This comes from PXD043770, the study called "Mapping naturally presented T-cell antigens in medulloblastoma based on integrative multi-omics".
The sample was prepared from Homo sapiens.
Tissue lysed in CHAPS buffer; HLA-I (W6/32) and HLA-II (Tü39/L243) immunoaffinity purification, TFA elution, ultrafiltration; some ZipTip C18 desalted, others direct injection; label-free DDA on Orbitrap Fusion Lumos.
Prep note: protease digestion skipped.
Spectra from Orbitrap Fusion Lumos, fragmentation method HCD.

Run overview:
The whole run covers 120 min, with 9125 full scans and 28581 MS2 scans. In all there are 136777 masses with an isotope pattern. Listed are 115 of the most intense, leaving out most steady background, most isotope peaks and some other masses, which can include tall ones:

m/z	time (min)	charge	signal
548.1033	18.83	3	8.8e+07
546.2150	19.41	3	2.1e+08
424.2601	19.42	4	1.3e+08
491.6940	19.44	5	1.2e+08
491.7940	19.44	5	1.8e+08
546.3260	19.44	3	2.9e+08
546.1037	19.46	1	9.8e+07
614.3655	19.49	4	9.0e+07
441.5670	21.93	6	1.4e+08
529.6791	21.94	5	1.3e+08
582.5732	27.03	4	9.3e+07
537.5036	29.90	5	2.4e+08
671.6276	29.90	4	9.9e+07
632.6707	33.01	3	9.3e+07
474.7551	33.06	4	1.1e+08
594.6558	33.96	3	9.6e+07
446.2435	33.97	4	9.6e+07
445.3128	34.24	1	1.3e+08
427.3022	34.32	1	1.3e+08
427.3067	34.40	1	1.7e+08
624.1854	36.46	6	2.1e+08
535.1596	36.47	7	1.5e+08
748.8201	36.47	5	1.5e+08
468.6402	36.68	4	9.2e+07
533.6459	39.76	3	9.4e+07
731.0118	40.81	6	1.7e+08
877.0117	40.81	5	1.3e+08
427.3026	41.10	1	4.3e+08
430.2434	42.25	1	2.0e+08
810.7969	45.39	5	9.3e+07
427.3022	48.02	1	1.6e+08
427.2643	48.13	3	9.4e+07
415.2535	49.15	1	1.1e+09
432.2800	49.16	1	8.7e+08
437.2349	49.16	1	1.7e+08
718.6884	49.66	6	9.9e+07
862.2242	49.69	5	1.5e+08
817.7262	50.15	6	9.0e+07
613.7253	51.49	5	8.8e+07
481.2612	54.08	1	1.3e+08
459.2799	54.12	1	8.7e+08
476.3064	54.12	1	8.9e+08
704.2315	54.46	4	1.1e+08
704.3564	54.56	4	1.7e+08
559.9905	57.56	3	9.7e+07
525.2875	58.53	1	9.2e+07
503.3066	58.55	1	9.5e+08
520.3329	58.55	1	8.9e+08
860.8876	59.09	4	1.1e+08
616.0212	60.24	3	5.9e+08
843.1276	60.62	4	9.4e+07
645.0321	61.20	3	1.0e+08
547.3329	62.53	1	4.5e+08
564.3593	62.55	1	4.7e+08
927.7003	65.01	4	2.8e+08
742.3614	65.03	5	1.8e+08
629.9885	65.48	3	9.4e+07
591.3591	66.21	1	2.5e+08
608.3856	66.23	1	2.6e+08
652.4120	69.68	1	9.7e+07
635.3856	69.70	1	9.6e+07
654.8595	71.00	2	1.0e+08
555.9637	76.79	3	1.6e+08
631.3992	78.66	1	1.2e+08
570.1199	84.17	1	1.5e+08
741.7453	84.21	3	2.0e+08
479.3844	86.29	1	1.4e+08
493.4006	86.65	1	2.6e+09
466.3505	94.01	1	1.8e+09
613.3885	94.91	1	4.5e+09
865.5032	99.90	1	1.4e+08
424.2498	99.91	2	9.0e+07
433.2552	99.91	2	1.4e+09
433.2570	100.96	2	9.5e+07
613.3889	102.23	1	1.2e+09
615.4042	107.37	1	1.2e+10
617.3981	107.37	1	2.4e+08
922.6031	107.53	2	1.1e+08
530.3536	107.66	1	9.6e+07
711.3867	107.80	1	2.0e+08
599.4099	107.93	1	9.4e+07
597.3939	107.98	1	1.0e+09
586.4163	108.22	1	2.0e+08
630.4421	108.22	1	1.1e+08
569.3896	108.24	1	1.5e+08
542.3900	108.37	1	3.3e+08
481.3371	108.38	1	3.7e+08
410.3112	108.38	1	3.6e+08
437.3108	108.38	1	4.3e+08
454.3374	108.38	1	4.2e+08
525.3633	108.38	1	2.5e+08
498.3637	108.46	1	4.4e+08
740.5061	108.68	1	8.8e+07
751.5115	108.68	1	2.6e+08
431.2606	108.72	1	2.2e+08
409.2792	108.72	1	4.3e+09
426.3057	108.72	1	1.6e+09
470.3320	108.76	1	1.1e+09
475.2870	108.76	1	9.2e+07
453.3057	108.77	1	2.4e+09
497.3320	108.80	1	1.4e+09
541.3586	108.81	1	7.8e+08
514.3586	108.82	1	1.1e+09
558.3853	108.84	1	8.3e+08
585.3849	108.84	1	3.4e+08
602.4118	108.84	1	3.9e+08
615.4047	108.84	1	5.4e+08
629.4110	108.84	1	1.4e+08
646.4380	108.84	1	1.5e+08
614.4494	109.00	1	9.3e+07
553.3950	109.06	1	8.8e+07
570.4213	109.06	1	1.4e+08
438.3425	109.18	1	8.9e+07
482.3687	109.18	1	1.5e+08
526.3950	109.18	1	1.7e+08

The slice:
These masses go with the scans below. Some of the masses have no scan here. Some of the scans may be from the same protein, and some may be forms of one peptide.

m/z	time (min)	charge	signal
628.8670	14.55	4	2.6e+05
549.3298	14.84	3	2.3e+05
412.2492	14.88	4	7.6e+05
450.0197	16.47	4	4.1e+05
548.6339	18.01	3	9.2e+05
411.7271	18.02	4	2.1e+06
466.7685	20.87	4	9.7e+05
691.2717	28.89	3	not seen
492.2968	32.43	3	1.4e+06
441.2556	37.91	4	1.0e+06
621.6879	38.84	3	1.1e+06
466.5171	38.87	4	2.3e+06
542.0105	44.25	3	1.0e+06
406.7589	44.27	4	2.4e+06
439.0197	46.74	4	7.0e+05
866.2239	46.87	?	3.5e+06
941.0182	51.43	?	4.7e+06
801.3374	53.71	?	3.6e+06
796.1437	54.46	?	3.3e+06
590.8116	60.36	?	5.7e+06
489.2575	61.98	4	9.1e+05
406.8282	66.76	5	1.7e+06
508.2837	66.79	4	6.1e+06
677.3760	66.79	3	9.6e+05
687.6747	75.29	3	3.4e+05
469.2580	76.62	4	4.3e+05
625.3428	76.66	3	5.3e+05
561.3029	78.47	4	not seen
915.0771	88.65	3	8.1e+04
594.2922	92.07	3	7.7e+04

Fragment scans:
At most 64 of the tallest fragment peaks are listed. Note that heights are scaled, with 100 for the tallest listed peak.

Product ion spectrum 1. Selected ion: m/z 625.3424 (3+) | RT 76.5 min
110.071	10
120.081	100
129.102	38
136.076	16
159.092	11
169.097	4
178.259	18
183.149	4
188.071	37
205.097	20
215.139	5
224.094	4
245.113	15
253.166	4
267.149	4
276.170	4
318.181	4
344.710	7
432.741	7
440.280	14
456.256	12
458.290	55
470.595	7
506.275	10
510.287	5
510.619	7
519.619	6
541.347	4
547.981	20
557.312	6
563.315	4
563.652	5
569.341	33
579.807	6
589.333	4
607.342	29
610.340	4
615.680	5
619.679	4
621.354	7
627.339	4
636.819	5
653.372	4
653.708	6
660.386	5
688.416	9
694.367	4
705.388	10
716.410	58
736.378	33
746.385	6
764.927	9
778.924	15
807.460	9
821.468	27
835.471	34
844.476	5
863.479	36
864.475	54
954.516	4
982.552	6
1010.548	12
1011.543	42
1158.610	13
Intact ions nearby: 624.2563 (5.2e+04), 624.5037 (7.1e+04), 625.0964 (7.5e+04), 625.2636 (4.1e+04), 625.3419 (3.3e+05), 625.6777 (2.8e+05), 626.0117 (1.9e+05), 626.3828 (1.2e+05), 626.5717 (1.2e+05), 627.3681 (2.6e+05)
Assignments: y1 (205.097); y2 (318.181); y4 (621.354); y5 (736.378); y6 (864.475); y6^2 (432.741); y7 (1011.543); y7^2 (506.275); y8 (1158.610); y8^2 (579.807); b4 (456.256); b5 (569.341); b6 (716.410); b7 (863.479); b8 (1010.548); b10^2 (627.339); b11^2 (705.388); b12^2 (778.924); b13^2 (835.471); b2-NH3 (253.166); b5-H2O^2 (276.170); a5 (541.347); a6 (688.416); a8 (982.552); immonium F (120.081); immonium W (159.092)
Proposed sequence: IRGEIFFFKDRFIW
Assignment confidence: confident
From: 72 kDa type IV collagenase (MMP2, P08253)

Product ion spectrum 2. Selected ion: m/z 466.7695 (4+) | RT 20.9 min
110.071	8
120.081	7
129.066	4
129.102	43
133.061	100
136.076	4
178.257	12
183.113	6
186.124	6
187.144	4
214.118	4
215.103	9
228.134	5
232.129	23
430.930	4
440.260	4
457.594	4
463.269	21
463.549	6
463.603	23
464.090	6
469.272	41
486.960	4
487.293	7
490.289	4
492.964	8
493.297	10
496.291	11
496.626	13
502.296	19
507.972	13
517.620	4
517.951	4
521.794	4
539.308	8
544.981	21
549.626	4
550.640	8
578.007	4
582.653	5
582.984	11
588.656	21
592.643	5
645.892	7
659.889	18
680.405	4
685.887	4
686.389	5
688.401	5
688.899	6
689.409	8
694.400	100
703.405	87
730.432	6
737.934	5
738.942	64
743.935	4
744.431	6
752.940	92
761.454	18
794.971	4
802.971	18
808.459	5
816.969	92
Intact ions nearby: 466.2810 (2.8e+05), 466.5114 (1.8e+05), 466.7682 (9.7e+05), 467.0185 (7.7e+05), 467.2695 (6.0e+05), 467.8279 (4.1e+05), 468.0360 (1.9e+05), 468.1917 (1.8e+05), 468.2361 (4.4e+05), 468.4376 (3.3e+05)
Assignments: y1 (133.061); y2 (232.129); b2^2 (129.102); b12^2 (659.889); b12^3 (440.260); b13^2 (703.405); b13^3 (469.272); b14^2 (752.940); b14^3 (502.296); b15^2 (816.969); b15^3 (544.981); b16^3 (578.007); y2-H2O (214.118); y2-NH3 (215.103); b13-H2O^2 (694.400); b14-H2O^2 (743.935); b14-NH3^2 (744.431); b15-NH3^2 (808.459); VQ internal (228.134); immonium Y (136.076)
Proposed sequence: KKKRGSYRGGSISVQVN
Assignment confidence: probable
From: Nucleolar and coiled-body phosphoprotein 1 (NOLC1, Q14978)

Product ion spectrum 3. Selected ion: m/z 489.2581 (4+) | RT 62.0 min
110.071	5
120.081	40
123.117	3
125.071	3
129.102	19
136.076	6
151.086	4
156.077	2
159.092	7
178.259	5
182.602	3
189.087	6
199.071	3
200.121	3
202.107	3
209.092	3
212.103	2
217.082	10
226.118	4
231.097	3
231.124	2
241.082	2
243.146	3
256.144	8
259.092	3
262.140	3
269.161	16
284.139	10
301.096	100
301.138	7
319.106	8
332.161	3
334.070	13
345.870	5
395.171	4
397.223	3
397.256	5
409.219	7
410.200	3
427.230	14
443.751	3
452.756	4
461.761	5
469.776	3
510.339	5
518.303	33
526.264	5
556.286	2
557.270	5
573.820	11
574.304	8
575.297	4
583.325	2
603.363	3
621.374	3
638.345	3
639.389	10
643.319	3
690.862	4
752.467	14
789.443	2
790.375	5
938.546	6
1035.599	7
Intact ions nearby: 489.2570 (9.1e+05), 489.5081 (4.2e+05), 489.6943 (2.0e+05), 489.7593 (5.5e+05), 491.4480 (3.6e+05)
Assignments: y2 (269.161); y3 (397.256); y4 (510.339); y6 (752.467); y7 (938.546); y7^2 (469.776); y8 (1035.599); y8^2 (518.303); y8^3 (345.870); y11^2 (690.862); b2 (243.146); b4 (427.230); b5 (574.304); b7 (790.375); y5-H2O (621.374); y9-H2O^2 (573.820); y10-H2O^2 (638.345); b2-NH3 (226.118); b4-H2O (409.219); b4-NH3 (410.200); b5-H2O (556.286); b5-NH3 (557.270); b6-H2O (643.319); SE-CO internal (189.087); SE-H2O internal (199.071); NP internal (212.103); SE internal (217.082); EE-CO internal (231.097); EE-H2O internal (241.082); PW-CO internal (256.144); EE internal (259.092); PW internal (284.139); PSF internal (332.161); PWL internal (397.223); EPWL internal (526.264); immonium H (110.071); immonium F (120.081); immonium W (159.092)
Proposed sequence: KNPSFSEEPWLEIKHL
Assignment confidence: confident
From: Nesprin-2 (SYNE2, Q8WXH0)

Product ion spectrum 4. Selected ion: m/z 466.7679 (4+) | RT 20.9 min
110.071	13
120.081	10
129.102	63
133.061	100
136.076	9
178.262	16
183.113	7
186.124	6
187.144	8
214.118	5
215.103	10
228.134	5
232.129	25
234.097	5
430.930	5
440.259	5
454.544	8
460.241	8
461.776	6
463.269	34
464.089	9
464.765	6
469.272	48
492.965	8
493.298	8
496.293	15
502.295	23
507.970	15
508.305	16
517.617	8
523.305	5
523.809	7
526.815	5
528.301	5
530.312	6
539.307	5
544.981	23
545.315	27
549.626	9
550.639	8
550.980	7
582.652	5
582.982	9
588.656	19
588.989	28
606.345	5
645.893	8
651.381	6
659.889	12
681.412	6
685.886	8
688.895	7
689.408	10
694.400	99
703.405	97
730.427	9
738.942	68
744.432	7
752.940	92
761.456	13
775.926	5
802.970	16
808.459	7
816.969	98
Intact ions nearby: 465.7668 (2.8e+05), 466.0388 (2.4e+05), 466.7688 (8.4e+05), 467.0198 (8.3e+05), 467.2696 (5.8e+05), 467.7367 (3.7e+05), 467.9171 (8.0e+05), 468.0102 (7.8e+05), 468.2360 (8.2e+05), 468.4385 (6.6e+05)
The same precursor as scan 2 and at about the same time. Shared peaks include that scan's b13^2, b13^3, b14^2, b14^3, b15^2, b15^3, y1 and y2.
Assignments: y1 (133.061); y2 (232.129); b2^2 (129.102); b12^2 (659.889); b12^3 (440.259); b13^2 (703.405); b13^3 (469.272); b14^2 (752.940); b14^3 (502.295); b15^2 (816.969); b15^3 (544.981); y2-H2O (214.118); y2-NH3 (215.103); b12-NH3^2 (651.381); b13-H2O^2 (694.400); b14-NH3^2 (744.432); b15-NH3^2 (808.459); VQ internal (228.134); immonium Y (136.076); b15^3 13C (545.315)
Proposed sequence: KKKRGSYRGGSISVQVN
Assignment confidence: probable
From: Nucleolar and coiled-body phosphoprotein 1 (NOLC1, Q14978)

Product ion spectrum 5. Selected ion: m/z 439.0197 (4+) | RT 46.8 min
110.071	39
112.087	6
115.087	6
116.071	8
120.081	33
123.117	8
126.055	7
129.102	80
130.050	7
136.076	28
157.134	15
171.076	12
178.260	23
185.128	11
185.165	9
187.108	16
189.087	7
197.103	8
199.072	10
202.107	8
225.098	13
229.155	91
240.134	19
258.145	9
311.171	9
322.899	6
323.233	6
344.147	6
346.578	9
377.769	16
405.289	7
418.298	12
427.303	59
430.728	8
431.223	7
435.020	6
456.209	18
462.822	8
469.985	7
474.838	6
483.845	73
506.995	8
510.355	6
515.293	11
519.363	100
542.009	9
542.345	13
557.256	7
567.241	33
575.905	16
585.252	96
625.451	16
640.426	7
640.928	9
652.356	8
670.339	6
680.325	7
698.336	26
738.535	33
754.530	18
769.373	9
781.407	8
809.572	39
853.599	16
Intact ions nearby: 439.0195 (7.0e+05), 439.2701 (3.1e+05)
Assignments: y2 (229.155); y6 (754.530); y6^2 (377.769); y7 (853.599); y7^2 (427.303); y8^2 (483.845); y8^3 (322.899); y9^2 (519.363); y9^3 (346.578); y10^2 (575.905); y11^2 (640.426); y12^3 (469.985); y14^3 (542.009); b2-H2O (199.072); b4-H2O (456.209); b5-H2O (585.252); b6-H2O (698.336); b7-H2O (769.373); a2 (189.087); LA-CO internal (157.134); LA internal (185.128); EK-H2O internal (240.134); EK internal (258.145); immonium R-NH3 (112.087); y8^3 13C (323.233); y14^3 13C (542.345); y11^2 13C (640.928)
Proposed sequence: ESEKELALVKRLKPL
Assignment confidence: confident
From: Cation-dependent mannose-6-phosphate receptor (M6PR, P20645)

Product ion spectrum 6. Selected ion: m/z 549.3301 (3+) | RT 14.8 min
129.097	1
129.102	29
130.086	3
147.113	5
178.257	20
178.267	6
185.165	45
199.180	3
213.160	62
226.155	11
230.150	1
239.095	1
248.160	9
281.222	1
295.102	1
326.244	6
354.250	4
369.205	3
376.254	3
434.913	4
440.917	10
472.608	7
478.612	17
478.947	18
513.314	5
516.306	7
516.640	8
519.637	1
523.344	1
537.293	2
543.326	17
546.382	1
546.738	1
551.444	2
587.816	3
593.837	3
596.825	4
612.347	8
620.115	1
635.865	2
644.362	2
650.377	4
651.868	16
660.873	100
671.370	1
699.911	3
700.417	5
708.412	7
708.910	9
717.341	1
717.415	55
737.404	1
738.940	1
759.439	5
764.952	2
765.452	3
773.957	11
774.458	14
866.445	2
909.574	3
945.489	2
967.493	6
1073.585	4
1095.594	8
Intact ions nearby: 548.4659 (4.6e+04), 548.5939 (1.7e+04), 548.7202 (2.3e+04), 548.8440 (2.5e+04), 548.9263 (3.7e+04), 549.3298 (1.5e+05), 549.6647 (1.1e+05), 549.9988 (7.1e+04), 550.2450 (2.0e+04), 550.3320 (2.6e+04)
Assignments: y1 (147.113); y2 (248.160); y3 (376.254); y4 (513.314); y5 (650.377); y6 (737.404); y6^2 (369.205); y7 (866.445); y8 (967.493); y9 (1095.594); y10^2 (612.347); y11^2 (660.873); y11^3 (440.917); y12^2 (717.415); y12^3 (478.612); y13^2 (773.957); y13^3 (516.306); b2 (213.160); b3 (326.244); b8 (909.574); b11^2 (635.865); b12^2 (699.911); y1-H2O (129.102); y1-NH3 (130.086); y2-H2O (230.150); y11-H2O^2 (651.868); y12-H2O^2 (708.412); y13-H2O^2 (764.952); a2 (185.165); parent-H2O^3 (543.326); PK internal (226.155); PKK internal (354.250); PKKTES internal (671.370); y12^3 13C (478.947); y13^3 13C (516.640); b12^2 13C (700.417); y12-H2O^2 13C (708.910); y13-H2O^2 13C (765.452); y13^2 13C (774.458)
Proposed sequence: VLLPKKTESHHKTK
Assignment confidence: confident
From: Histone H2A type 1-J (H2AC14, Q99878)

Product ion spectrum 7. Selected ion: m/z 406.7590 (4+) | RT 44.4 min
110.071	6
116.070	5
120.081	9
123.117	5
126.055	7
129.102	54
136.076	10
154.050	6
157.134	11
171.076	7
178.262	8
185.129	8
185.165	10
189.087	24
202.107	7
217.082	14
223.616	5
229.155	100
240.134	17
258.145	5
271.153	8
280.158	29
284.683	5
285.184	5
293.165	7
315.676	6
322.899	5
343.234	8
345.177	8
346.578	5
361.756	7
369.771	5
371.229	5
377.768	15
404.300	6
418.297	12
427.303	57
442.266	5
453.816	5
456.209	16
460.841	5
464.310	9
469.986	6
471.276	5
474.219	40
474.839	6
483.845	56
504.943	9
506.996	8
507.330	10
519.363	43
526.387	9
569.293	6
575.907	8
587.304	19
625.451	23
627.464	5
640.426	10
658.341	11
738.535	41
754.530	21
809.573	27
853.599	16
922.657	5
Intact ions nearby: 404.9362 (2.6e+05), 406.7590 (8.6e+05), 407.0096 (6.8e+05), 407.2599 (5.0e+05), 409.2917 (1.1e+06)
Compared with scan 5, this peptide measures about 129.04 Da lighter. The peaks in common include scan 5's y7^2, y8^2, y8^3, y9^2, y9^3, y10^2, y11^2 and y12^3.
Assignments: y2 (229.155); y6 (754.530); y6^2 (377.768); y7 (853.599); y7^2 (427.303); y8^2 (483.845); y8^3 (322.899); y9^2 (519.363); y9^3 (346.578); y10^2 (575.907); y11^2 (640.426); y12^3 (469.986); b2 (217.082); b3 (345.177); b4 (474.219); b5 (587.304); b6 (658.341); b4-H2O (456.209); b5-H2O (569.293); a2 (189.087); LA-CO internal (157.134); LA internal (185.129); EK-H2O internal (240.134); EK internal (258.145); KEL internal (371.229); KELA internal (442.266)
Proposed sequence: SEKELALVKRLKPL
Assignment confidence: confident
From: Cation-dependent mannose-6-phosphate receptor (M6PR, P20645)

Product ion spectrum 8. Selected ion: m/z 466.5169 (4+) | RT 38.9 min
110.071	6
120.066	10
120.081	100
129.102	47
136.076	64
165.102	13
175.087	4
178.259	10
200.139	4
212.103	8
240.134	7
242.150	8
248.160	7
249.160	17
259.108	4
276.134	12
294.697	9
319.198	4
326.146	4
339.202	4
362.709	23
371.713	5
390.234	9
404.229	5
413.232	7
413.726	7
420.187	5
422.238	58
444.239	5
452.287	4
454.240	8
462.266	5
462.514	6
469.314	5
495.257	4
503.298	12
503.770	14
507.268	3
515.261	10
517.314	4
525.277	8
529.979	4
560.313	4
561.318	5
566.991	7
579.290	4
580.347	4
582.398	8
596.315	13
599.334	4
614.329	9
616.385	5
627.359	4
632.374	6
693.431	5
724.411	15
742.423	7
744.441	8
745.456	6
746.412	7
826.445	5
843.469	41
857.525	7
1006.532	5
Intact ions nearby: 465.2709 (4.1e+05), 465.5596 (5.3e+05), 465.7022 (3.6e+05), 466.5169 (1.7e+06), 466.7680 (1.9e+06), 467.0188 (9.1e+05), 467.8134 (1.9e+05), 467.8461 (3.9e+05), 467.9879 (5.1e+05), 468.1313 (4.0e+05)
Assignments: y1 (120.066); y2 (248.160); y3 (319.198); y4 (390.234); y6 (632.374); y7 (746.412); y8 (843.469); y8^2 (422.238); y9 (1006.532); y9^2 (503.770); y10^2 (560.313); y14^3 (529.979); b2 (276.134); b3 (404.229); b4 (503.298); b5 (616.385); b6 (744.441); b7 (857.525); y8-NH3 (826.445); y8-H2O^2 (413.232); y8-NH3^2 (413.726); y9-NH3^2 (495.257); b2-NH3 (259.108); parent-NH3^4 (462.266); KA internal (200.139); PN internal (212.103); LQ internal (242.150); PNN internal (326.146); PNNK internal (454.240); QKVL internal (469.314); PNNKA internal (525.277); PNNKAA internal (596.315); immonium F (120.081); immonium Y (136.076); parent-NH3^4 13C (462.514)
Proposed sequence: FQKVLQLYPNNKAAKT
Assignment confidence: confident
From: Peptidyl-prolyl cis-trans isomerase FKBP4 (FKBP4, Q02790)

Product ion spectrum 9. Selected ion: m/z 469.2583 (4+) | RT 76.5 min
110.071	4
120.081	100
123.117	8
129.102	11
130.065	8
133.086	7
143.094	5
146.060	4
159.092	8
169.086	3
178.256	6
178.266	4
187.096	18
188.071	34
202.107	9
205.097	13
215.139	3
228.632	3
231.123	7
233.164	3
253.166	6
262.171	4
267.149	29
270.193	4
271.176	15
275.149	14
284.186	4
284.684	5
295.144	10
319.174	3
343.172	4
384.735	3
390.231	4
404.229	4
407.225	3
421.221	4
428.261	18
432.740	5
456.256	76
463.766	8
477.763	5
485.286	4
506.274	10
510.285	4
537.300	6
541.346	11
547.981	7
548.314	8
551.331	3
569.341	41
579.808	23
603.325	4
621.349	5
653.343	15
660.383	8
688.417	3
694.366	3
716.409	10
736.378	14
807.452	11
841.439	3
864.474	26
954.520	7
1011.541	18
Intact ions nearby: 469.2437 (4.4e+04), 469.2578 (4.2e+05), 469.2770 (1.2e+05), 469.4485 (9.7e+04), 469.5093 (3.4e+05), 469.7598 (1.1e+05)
The same neutral mass as scan 1, in a different charge state and at about the same time. Shared peaks include that scan's y1, y4, y5, y6, y6^2, y7, y7^2 and y8^2.
Assignments: y1 (205.097); y4 (621.349); y5 (736.378); y6 (864.474); y6^2 (432.740); y7 (1011.541); y7^2 (506.274); y8^2 (579.808); y9^2 (653.343); b2 (270.193); b4 (456.256); b4^2 (228.632); b5 (569.341); b6 (716.409); b2-NH3 (253.166); b5-H2O (551.331); a4 (428.261); a5 (541.346); a6 (688.417); FF-CO internal (267.149); FF internal (295.144); RGE internal (343.172); immonium F (120.081); immonium W (159.092)
Proposed sequence: IRGEIFFFKDRFIW
Assignment confidence: confident
From: 72 kDa type IV collagenase (MMP2, P08253)

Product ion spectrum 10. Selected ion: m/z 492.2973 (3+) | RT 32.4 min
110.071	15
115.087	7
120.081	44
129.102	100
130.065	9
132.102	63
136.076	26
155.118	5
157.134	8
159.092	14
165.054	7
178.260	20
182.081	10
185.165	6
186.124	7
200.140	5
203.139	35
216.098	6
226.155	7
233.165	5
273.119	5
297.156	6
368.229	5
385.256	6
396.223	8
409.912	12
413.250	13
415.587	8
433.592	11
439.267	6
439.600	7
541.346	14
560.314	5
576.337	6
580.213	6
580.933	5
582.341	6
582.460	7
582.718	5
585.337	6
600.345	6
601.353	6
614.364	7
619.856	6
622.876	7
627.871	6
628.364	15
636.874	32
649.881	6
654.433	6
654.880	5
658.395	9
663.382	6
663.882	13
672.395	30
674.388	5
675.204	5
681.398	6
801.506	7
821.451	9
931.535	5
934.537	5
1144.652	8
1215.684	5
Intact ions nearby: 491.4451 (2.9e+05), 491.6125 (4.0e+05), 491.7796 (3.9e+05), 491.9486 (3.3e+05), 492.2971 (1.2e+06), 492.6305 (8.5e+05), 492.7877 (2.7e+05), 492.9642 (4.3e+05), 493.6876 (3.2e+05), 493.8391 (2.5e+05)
Assignments: y1 (132.102); y2 (203.139); y7 (674.388); y8 (821.451); y9 (934.537); b2 (200.140); b4 (413.250); b5 (541.346); b6 (654.433); b7 (801.506); b11^2 (601.353); b12^2 (636.874); b13^2 (672.395); b3-NH3 (297.156); b4-NH3 (396.223); b12-H2O^2 (627.871); b12-NH3^2 (628.364); b13-H2O^2 (663.382); b13-NH3^2 (663.882); a4 (385.256); SQ internal (216.098); SQG internal (273.119); immonium F (120.081)
Proposed sequence: KANVKIFKSQGAAL
Assignment confidence: confident
From: Malate dehydrogenase, cytoplasmic (MDH1, P40925)

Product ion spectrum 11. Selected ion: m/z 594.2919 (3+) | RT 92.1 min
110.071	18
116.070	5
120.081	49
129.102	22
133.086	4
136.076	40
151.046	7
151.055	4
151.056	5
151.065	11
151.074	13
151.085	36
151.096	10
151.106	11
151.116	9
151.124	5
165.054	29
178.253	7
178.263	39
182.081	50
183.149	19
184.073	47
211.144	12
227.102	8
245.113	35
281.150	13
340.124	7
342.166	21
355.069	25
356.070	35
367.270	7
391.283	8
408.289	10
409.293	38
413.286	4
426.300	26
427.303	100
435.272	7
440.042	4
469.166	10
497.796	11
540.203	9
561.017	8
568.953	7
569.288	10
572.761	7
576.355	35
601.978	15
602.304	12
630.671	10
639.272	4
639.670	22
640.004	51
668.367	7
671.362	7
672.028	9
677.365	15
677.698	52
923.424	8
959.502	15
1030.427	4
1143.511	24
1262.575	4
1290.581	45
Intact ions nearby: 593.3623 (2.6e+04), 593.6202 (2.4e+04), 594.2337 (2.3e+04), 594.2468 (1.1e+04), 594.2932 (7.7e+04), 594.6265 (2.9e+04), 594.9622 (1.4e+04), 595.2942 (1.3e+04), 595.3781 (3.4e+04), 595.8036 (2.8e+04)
Assignments: y1 (182.081); y2 (281.150); b8 (1030.427); b9 (1143.511); b10 (1290.581); immonium F (120.081); immonium Y (136.076)
Proposed sequence: MDSEFRYTLFPIVY
Assignment confidence: probable
From: Platelet-activating factor receptor (PTAFR, P25105)

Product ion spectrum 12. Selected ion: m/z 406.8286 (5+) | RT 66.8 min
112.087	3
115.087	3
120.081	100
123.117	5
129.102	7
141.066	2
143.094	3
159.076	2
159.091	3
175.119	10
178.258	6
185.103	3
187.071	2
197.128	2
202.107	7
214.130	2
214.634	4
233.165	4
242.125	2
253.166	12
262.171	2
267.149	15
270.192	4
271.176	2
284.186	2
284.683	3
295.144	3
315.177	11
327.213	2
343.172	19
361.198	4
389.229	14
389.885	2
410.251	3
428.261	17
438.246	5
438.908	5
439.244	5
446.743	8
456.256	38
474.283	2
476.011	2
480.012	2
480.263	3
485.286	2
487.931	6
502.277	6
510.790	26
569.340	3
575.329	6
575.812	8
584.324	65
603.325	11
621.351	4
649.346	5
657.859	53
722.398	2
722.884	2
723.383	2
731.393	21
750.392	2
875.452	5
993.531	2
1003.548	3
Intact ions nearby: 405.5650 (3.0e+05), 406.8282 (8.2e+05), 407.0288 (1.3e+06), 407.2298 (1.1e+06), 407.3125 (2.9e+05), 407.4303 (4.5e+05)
Compared with scan 1, the neutral mass is about 156.10 Da heavier. The peaks in common include that scan's b4 and b5. Shifted by that mass, divided by the ion's charge: that scan's y1 to 361.198 (y2 here), y2 to 474.283 (y3 here), y6^2 to 510.790 (y7^2 here), y7^2 to 584.324 (y8^2 here), y8^2 to 657.859 (y9^2 here).
Assignments: y1 (175.119); y2 (361.198); y3 (474.283); y4 (621.351); y5^2 (389.229); y6^2 (446.743); y7^2 (510.790); y8^2 (584.324); y8^3 (389.885); y9^2 (657.859); y9^3 (438.908); y10^2 (731.393); y10^3 (487.931); b2 (270.192); b3 (327.213); b4 (456.256); b5 (569.340); y6-NH3 (875.452); y7-NH3 (1003.548); y7-NH3^2 (502.277); y8-NH3^2 (575.812); y9-NH3^2 (649.346); y10-NH3^2 (722.884); b2-NH3 (253.166); b4-H2O (438.246); a4 (428.261); GE-CO internal (159.076); GE internal (187.071); RG internal (214.130); FF-CO internal (267.149); FF internal (295.144); RGE internal (343.172); immonium R-NH3 (112.087); immonium F (120.081); immonium W (159.091); y9^3 13C (439.244); y10-NH3^2 13C (723.383)
Proposed sequence: IRGEIFFFKDRFIWR
Assignment confidence: confident
From: 72 kDa type IV collagenase (MMP2, P08253)

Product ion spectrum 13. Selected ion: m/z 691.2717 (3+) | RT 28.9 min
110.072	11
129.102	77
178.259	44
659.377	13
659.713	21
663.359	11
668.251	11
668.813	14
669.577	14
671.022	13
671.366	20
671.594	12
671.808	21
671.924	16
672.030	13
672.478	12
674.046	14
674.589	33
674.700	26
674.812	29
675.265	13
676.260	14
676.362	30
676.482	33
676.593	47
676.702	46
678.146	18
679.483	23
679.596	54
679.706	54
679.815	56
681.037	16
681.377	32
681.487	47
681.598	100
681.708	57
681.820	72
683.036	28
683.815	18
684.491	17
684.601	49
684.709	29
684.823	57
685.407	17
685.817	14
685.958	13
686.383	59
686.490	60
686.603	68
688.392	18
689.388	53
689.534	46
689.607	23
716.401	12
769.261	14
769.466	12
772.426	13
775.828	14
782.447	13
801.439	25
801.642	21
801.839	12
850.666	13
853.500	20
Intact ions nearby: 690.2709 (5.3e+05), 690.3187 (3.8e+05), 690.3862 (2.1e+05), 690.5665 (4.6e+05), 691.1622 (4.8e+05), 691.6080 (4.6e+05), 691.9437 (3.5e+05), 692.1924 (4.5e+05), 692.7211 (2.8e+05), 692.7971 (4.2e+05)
Assignments: no assignments
Proposed sequence: unidentified

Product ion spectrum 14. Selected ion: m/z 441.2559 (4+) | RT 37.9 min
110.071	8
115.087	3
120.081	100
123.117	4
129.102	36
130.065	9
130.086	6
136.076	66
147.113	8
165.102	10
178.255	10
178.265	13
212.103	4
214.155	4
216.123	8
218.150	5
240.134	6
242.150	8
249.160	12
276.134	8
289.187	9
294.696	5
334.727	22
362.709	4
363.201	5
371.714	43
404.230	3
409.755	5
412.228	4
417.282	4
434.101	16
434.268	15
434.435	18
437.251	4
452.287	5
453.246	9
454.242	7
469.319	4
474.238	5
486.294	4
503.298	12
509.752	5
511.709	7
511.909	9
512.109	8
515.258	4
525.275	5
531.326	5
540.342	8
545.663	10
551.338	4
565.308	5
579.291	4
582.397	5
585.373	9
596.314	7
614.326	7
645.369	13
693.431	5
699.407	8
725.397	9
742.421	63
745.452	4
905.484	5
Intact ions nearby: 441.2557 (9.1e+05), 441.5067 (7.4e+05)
Relative to scan 8, this peptide measures about 101.04 Da lighter. Recurring here: that scan's b2, b3 and b4. Moved by the same mass: that scan's y2 to 147.113 (y1 here), y3 to 218.150 (y2 here), y4 to 289.187 (y3 here), y6 to 531.326 (y5 here), y7 to 645.369 (y6 here).
Assignments: y1 (147.113); y2 (218.150); y3 (289.187); y4 (417.282); y5 (531.326); y6 (645.369); y7 (742.421); y7^2 (371.714); y8 (905.484); y8^2 (453.246); b2 (276.134); b3 (404.230); b4 (503.298); y1-H2O (129.102); y1-NH3 (130.086); y7-NH3 (725.397); y7-NH3^2 (363.201); y10-NH3^2 (565.308); PN internal (212.103); LQ-CO internal (214.155); LQ internal (242.150); PNNK internal (454.242); PNNKA internal (525.275); PNNKAA internal (596.314); immonium F (120.081); immonium Y (136.076)
Proposed sequence: FQKVLQLYPNNKAAK
Assignment confidence: confident
From: Peptidyl-prolyl cis-trans isomerase FKBP4 (FKBP4, Q02790)

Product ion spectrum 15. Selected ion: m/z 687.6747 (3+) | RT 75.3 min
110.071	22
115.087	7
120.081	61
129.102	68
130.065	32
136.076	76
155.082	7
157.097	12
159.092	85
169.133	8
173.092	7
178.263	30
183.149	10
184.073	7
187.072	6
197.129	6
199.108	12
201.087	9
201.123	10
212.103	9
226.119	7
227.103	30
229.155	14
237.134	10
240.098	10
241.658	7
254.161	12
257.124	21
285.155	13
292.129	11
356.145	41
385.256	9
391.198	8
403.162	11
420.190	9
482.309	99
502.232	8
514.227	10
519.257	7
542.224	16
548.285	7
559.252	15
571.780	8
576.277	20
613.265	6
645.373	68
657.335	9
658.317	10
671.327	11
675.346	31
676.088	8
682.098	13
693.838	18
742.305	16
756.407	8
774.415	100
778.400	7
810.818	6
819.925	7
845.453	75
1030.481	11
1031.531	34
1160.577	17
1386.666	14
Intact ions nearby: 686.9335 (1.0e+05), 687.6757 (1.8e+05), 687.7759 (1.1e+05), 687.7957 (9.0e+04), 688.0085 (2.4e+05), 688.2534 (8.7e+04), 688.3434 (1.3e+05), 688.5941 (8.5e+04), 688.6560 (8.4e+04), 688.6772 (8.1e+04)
Assignments: y2 (229.155); y3 (385.256); y4 (482.309); y4^2 (241.658); y5 (645.373); y6 (774.415); y7 (845.453); y8 (1031.531); y9 (1160.577); y11 (1386.666); y11^2 (693.838); b2 (157.097); b3 (285.155); b5 (576.277); b6 (675.346); b9 (1030.481); y6-H2O (756.407); y9-H2O^2 (571.780); b5-NH3 (559.252); b6-H2O (657.335); b6-NH3 (658.317); a2 (129.102); a5 (548.285); VP-CO internal (169.133); AE-CO internal (173.092); VP internal (197.129); PE-CO internal (199.108); AE internal (201.087); PE internal (227.103); PR internal (254.161); QQ internal (257.124); QY internal (292.129); PEE internal (356.145); QYV internal (391.198); QQY internal (420.190); VQQY internal (519.257); PEEW internal (542.224); PEEWA internal (613.265); PEEWAE internal (742.305); immonium Y (136.076); immonium W (159.092)
Proposed sequence: GVQQYVPEEWAEYPRPI
Assignment confidence: confident
From: G-protein coupled receptor 37-like 1 (GPR37L1, O60883)

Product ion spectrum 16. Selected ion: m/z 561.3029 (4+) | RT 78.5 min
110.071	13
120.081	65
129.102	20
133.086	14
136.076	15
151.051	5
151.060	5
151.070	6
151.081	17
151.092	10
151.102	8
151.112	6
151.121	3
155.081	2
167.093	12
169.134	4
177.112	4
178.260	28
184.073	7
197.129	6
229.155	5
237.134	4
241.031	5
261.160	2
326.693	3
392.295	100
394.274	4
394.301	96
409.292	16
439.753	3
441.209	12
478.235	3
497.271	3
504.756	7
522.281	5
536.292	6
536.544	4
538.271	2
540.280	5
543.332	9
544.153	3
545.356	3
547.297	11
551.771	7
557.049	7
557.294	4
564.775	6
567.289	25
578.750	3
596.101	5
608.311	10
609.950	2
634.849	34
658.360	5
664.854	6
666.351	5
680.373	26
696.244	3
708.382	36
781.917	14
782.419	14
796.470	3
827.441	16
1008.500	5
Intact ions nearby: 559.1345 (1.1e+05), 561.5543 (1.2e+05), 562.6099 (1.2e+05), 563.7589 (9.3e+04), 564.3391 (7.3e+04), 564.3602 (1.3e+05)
Assignments: y6^2 (439.753); y7^2 (497.271); y9^2 (634.849); y10^2 (708.382); y11^2 (781.917); b5 (567.289); b6 (680.373); b7 (827.441); a2 (197.129); parent-NH3^4 (557.049); FKDR internal (547.297); immonium F (120.081); y11^2 13C (782.419)
Proposed sequence: (pyro)-QIRGEIFFFKDRFIWRT
Assignment confidence: probable
From: 72 kDa type IV collagenase (MMP2, P08253)

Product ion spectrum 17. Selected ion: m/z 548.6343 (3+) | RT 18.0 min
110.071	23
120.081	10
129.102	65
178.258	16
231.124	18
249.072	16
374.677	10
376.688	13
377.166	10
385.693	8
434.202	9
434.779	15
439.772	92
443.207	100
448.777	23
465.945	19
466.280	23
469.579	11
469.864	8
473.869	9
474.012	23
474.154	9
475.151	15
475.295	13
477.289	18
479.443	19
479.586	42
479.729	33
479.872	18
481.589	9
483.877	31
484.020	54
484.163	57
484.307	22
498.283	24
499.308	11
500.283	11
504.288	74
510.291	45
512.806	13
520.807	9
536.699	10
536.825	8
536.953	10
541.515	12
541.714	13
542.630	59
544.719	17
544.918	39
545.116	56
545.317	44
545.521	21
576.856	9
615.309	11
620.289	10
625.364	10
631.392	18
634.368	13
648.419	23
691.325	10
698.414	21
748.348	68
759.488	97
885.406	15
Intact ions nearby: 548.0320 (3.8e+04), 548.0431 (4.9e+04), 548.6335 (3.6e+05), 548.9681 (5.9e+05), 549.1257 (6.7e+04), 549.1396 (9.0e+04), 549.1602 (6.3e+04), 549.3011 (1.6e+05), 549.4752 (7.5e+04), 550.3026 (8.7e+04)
Assignments: y2 (249.072); y3 (377.166); y5 (620.289); y6 (691.325); y7 (748.348); y7^2 (374.677); y8 (885.406); y8^2 (443.207); b5 (631.392); b6 (759.488); b7^2 (448.777); b8^2 (477.289); b9^2 (512.806); b10^2 (576.856); b11^2 (634.368); b12^2 (698.414); y8-H2O^2 (434.202); b7-H2O^2 (439.772); b9-NH3^2 (504.288); b11-H2O^2 (625.364); parent-H2O^3 (542.630); immonium H (110.071); immonium F (120.081)
Proposed sequence: FTRILKHGAKDKDD
Assignment confidence: confident
From: Myosin regulatory light chain 12A (MYL12A, P19105) (or a close relative)

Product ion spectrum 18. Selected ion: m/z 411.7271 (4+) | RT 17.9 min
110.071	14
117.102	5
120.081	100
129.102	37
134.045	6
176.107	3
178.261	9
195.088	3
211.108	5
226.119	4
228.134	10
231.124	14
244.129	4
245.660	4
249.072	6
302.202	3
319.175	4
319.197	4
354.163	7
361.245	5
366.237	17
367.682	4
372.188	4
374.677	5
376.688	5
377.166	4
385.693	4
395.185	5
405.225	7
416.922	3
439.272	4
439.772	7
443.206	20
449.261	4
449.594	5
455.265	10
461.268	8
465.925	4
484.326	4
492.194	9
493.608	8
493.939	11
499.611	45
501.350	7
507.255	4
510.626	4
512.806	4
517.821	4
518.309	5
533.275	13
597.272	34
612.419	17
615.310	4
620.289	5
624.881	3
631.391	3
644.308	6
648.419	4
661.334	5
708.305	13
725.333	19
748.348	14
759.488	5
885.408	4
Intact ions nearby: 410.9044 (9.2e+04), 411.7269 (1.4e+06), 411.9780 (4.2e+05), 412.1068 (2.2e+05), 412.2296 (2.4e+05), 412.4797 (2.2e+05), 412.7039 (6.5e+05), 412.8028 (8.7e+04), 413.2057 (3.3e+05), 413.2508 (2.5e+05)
Same neutral mass as scan 17, in a different charge state and at about the same time. The peaks in common include scan 17's b9^2, y2, y3, y5, y7, y7^2, y8 and y8^2.
Assignments: y1 (134.045); y2 (249.072); y3 (377.166); y4 (492.194); y5 (620.289); y7 (748.348); y7^2 (374.677); y8 (885.408); y8^2 (443.206); y9^2 (507.255); y12^3 (465.925); y13^3 (499.611); b3 (405.225); b4 (518.309); b5 (631.391); b6 (759.488); b9^2 (512.806); b7-H2O^2 (439.772); HG internal (195.088); KD internal (244.129); GAKD internal (372.188); TRIL internal (484.326); immonium H (110.071); immonium F (120.081)
Proposed sequence: FTRILKHGAKDKDD
Assignment confidence: confident
From: Myosin regulatory light chain 12A (MYL12A, P19105) (or a close relative)

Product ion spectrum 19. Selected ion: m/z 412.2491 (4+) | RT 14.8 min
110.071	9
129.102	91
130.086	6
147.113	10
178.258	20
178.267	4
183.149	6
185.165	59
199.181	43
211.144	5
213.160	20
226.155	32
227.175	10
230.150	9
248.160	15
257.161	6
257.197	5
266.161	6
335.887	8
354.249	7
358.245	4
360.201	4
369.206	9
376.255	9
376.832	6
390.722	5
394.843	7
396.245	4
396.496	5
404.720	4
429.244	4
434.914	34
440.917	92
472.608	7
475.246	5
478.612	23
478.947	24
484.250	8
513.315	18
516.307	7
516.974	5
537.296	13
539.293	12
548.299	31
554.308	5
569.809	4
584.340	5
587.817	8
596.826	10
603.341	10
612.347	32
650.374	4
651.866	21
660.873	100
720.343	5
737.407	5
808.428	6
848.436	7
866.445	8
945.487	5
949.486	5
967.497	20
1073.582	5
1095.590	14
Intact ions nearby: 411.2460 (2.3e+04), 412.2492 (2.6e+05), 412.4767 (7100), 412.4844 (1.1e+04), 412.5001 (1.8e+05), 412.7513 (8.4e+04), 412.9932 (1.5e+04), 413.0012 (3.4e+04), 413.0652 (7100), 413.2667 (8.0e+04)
Same neutral mass as scan 6, at another charge and at about the same time. Recurring here: scan 6's y7, y8, y9, y10^2, y11^2, y11^3, y12^3 and y13^3.
Assignments: y1 (147.113); y2 (248.160); y3 (376.255); y4 (513.315); y4^2 (257.161); y5 (650.374); y6 (737.407); y6^2 (369.206); y7 (866.445); y8 (967.497); y8^2 (484.250); y9 (1095.590); y9^2 (548.299); y10^2 (612.347); y11^2 (660.873); y11^3 (440.917); y12^3 (478.612); y13^3 (516.307); b2 (213.160); y1-H2O (129.102); y1-NH3 (130.086); y2-H2O (230.150); y3-H2O (358.245); y6-H2O^2 (360.201); y7-H2O (848.436); y8-H2O (949.486); y8-H2O^2 (475.246); y9-H2O^2 (539.293); y10-H2O^2 (603.341); y11-H2O^2 (651.866); a2 (185.165); LP-CO internal (183.149); LL-CO internal (199.181); LP internal (211.144); PK internal (226.155); LL internal (227.175); KK internal (257.197); HK internal (266.161); PKK internal (354.249); PKKTE internal (584.340); immonium H (110.071); y12^3 13C (478.947)
Proposed sequence: VLLPKKTESHHKTK
Assignment confidence: confident
From: Histone H2A type 1-J (H2AC14, Q99878)

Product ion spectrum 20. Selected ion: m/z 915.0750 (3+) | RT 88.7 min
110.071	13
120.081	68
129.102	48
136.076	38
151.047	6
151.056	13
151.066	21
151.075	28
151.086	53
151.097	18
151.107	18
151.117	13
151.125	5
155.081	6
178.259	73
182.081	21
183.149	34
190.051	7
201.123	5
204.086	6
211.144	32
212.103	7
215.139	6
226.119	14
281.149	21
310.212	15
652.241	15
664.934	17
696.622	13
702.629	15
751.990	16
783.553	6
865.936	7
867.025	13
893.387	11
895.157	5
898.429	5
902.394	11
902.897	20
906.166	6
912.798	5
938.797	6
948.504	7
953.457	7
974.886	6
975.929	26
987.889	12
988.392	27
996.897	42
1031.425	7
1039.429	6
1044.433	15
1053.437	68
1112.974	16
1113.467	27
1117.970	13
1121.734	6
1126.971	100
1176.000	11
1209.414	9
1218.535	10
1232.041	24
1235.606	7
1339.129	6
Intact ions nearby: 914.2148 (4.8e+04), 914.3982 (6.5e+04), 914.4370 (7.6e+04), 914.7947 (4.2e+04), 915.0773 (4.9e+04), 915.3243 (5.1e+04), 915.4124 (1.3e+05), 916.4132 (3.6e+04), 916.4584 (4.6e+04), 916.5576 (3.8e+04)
Assignments: y1 (182.081); y2 (281.149); b5 (652.241); b16^2 (996.897); b17^2 (1053.437); b18^2 (1126.971); b20^2 (1232.041); b16-H2O^2 (987.889); b17-H2O^2 (1044.433); b18-H2O^2 (1117.970); PI-CO internal (183.149); PI internal (211.144); TL internal (215.139); PIV internal (310.212); immonium H (110.071); immonium F (120.081); immonium Y (136.076); b16-H2O^2 13C (988.392)
Proposed sequence: (ac)-MEPHDSSHMDSEFRYTLFPIVY
Assignment confidence: probable
From: Platelet-activating factor receptor (PTAFR, P25105)

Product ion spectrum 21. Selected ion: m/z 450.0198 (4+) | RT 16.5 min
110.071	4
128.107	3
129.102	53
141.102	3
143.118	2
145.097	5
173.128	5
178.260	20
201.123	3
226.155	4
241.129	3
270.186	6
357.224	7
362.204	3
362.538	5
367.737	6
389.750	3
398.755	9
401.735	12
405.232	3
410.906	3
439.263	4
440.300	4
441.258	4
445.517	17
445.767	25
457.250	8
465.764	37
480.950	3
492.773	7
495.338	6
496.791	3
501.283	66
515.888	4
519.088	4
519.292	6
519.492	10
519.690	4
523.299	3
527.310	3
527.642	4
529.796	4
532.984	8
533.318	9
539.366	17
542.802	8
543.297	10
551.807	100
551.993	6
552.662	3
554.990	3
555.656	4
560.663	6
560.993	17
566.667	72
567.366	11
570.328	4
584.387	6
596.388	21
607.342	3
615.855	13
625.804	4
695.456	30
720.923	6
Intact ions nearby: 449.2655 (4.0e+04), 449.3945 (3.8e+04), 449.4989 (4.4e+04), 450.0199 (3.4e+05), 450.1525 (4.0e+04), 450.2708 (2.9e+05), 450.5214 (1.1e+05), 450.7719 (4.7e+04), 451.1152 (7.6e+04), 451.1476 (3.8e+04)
Assignments: y7^2 (401.735); y8^2 (465.764); y9^2 (501.283); y10^2 (551.807); y11^2 (615.855); y11^3 (410.906); y13^2 (720.923); y13^3 (480.950); y14^3 (532.984); y15^3 (566.667); b2 (201.123); b3 (357.224); b5 (567.366); b6 (695.456); b7^2 (398.755); y8-NH3^2 (457.250); y9-NH3^2 (492.773); y10-H2O^2 (542.802); y10-NH3^2 (543.297); y11-NH3^2 (607.342); b7-H2O^2 (389.750); a2 (173.128); a5 (539.366); parent-H2O^4 (445.517); parent-NH3^4 (445.767); RPIK internal (495.338); y14^3 13C (533.318)
Proposed sequence: VTRPIKTAQANTRKRG
Assignment confidence: confident
From: Platelet-activating factor receptor (PTAFR, P25105)

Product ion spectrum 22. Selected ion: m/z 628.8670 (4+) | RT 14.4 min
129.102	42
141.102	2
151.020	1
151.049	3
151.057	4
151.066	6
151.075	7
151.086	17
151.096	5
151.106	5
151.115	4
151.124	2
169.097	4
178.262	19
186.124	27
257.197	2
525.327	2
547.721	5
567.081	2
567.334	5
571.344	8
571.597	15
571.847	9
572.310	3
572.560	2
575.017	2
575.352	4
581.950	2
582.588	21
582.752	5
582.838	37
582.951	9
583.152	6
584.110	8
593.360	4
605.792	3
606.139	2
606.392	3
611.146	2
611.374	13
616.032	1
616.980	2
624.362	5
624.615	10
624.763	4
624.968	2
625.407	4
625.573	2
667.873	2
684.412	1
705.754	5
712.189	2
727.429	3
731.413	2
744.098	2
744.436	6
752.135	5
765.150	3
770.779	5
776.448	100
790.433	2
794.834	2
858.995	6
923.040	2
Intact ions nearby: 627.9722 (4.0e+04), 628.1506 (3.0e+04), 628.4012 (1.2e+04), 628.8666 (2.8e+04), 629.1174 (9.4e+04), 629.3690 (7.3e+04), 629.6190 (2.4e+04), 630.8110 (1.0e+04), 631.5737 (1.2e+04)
Assignments: no assignments
Proposed sequence: unknown

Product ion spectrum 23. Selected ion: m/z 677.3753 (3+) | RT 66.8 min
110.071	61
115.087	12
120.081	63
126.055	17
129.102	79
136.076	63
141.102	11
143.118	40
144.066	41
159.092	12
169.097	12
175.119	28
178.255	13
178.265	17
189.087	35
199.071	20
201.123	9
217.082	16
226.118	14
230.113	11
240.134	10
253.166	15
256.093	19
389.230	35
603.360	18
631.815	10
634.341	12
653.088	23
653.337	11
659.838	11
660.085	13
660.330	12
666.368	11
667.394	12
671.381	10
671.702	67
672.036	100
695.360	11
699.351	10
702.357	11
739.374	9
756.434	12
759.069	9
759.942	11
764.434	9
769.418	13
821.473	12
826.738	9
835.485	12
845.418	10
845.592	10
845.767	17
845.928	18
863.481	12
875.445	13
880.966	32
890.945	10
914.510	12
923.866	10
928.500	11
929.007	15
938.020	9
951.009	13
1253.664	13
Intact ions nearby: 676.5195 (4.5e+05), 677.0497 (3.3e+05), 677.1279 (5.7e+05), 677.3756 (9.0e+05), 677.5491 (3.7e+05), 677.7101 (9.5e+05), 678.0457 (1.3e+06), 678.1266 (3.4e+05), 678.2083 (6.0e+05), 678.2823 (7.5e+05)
Assignments: y1 (175.119); y5^2 (389.230); y13^2 (880.966); b7 (863.481); b10 (1253.664); b14^2 (928.500); y6-NH3 (875.445); b2-NH3 (253.166); a7 (835.485); parent-H2O^3 (671.381); parent-NH3^3 (671.702); immonium F (120.081); immonium W (159.092); parent-NH3^3 13C (672.036); b14^2 13C (929.007)
Proposed sequence: IRGEIFFFKDRFIWR
Assignment confidence: probable
From: 72 kDa type IV collagenase (MMP2, P08253)

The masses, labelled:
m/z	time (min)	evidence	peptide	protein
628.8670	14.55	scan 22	unlabelled	-
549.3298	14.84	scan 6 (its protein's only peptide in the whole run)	VLLPKKTESHHKTK	H2AC14 (rests on one peptide)
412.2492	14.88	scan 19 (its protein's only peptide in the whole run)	VLLPKKTESHHKTK	H2AC14 (rests on one peptide)
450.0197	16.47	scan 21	VTRPIKTAQANTRKRG	PTAFR
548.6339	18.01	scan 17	FTRILKHGAKDKDD	MYL12A (or a close relative)
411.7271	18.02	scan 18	FTRILKHGAKDKDD	MYL12A (or a close relative)
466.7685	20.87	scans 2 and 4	KKKRGSYRGGSISVQVN	NOLC1
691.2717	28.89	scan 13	unlabelled	-
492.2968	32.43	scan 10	KANVKIFKSQGAAL	MDH1
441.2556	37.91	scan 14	FQKVLQLYPNNKAAK	FKBP4
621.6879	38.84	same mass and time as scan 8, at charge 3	FQKVLQLYPNNKAAKT	FKBP4
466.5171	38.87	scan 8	FQKVLQLYPNNKAAKT	FKBP4
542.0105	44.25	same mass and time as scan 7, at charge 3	SEKELALVKRLKPL	M6PR
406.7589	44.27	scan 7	SEKELALVKRLKPL	M6PR
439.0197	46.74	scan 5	ESEKELALVKRLKPL	M6PR
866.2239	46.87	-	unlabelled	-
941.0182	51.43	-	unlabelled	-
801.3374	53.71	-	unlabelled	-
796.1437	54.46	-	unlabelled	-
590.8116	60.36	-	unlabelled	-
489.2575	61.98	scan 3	KNPSFSEEPWLEIKHL	SYNE2
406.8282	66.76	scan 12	IRGEIFFFKDRFIWR	MMP2
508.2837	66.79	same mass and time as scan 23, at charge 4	IRGEIFFFKDRFIWR	MMP2
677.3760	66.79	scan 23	IRGEIFFFKDRFIWR	MMP2
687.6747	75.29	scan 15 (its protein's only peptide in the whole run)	GVQQYVPEEWAEYPRPI	GPR37L1 (rests on one peptide)
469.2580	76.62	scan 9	IRGEIFFFKDRFIW	MMP2
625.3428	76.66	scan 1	IRGEIFFFKDRFIW	MMP2
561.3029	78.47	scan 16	(pyro)-QIRGEIFFFKDRFIWRT	MMP2
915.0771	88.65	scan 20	(ac)-MEPHDSSHMDSEFRYTLFPIVY	PTAFR
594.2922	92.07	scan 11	MDSEFRYTLFPIVY	PTAFR

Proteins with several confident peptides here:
- Scans 1, 9, 12, 16 and 23: 3 peptides of 72 kDa type IV collagenase (MMP2, P08253). These scans cover residues 480-496 of its 660 residues.
- Scans 5 and 7: 2 peptides of Cation-dependent mannose-6-phosphate receptor (M6PR, P20645). These scans cover residues 41-55 of its 277 residues.
- Scans 8 and 14: 2 peptides of Peptidyl-prolyl cis-trans isomerase FKBP4 (FKBP4, Q02790). These scans cover residues 376-391 of its 459 residues.
- Scans 11, 20 and 21: 3 peptides of Platelet-activating factor receptor (PTAFR, P25105). These scans cover residues 1-22 and 119-134 of its 342 residues.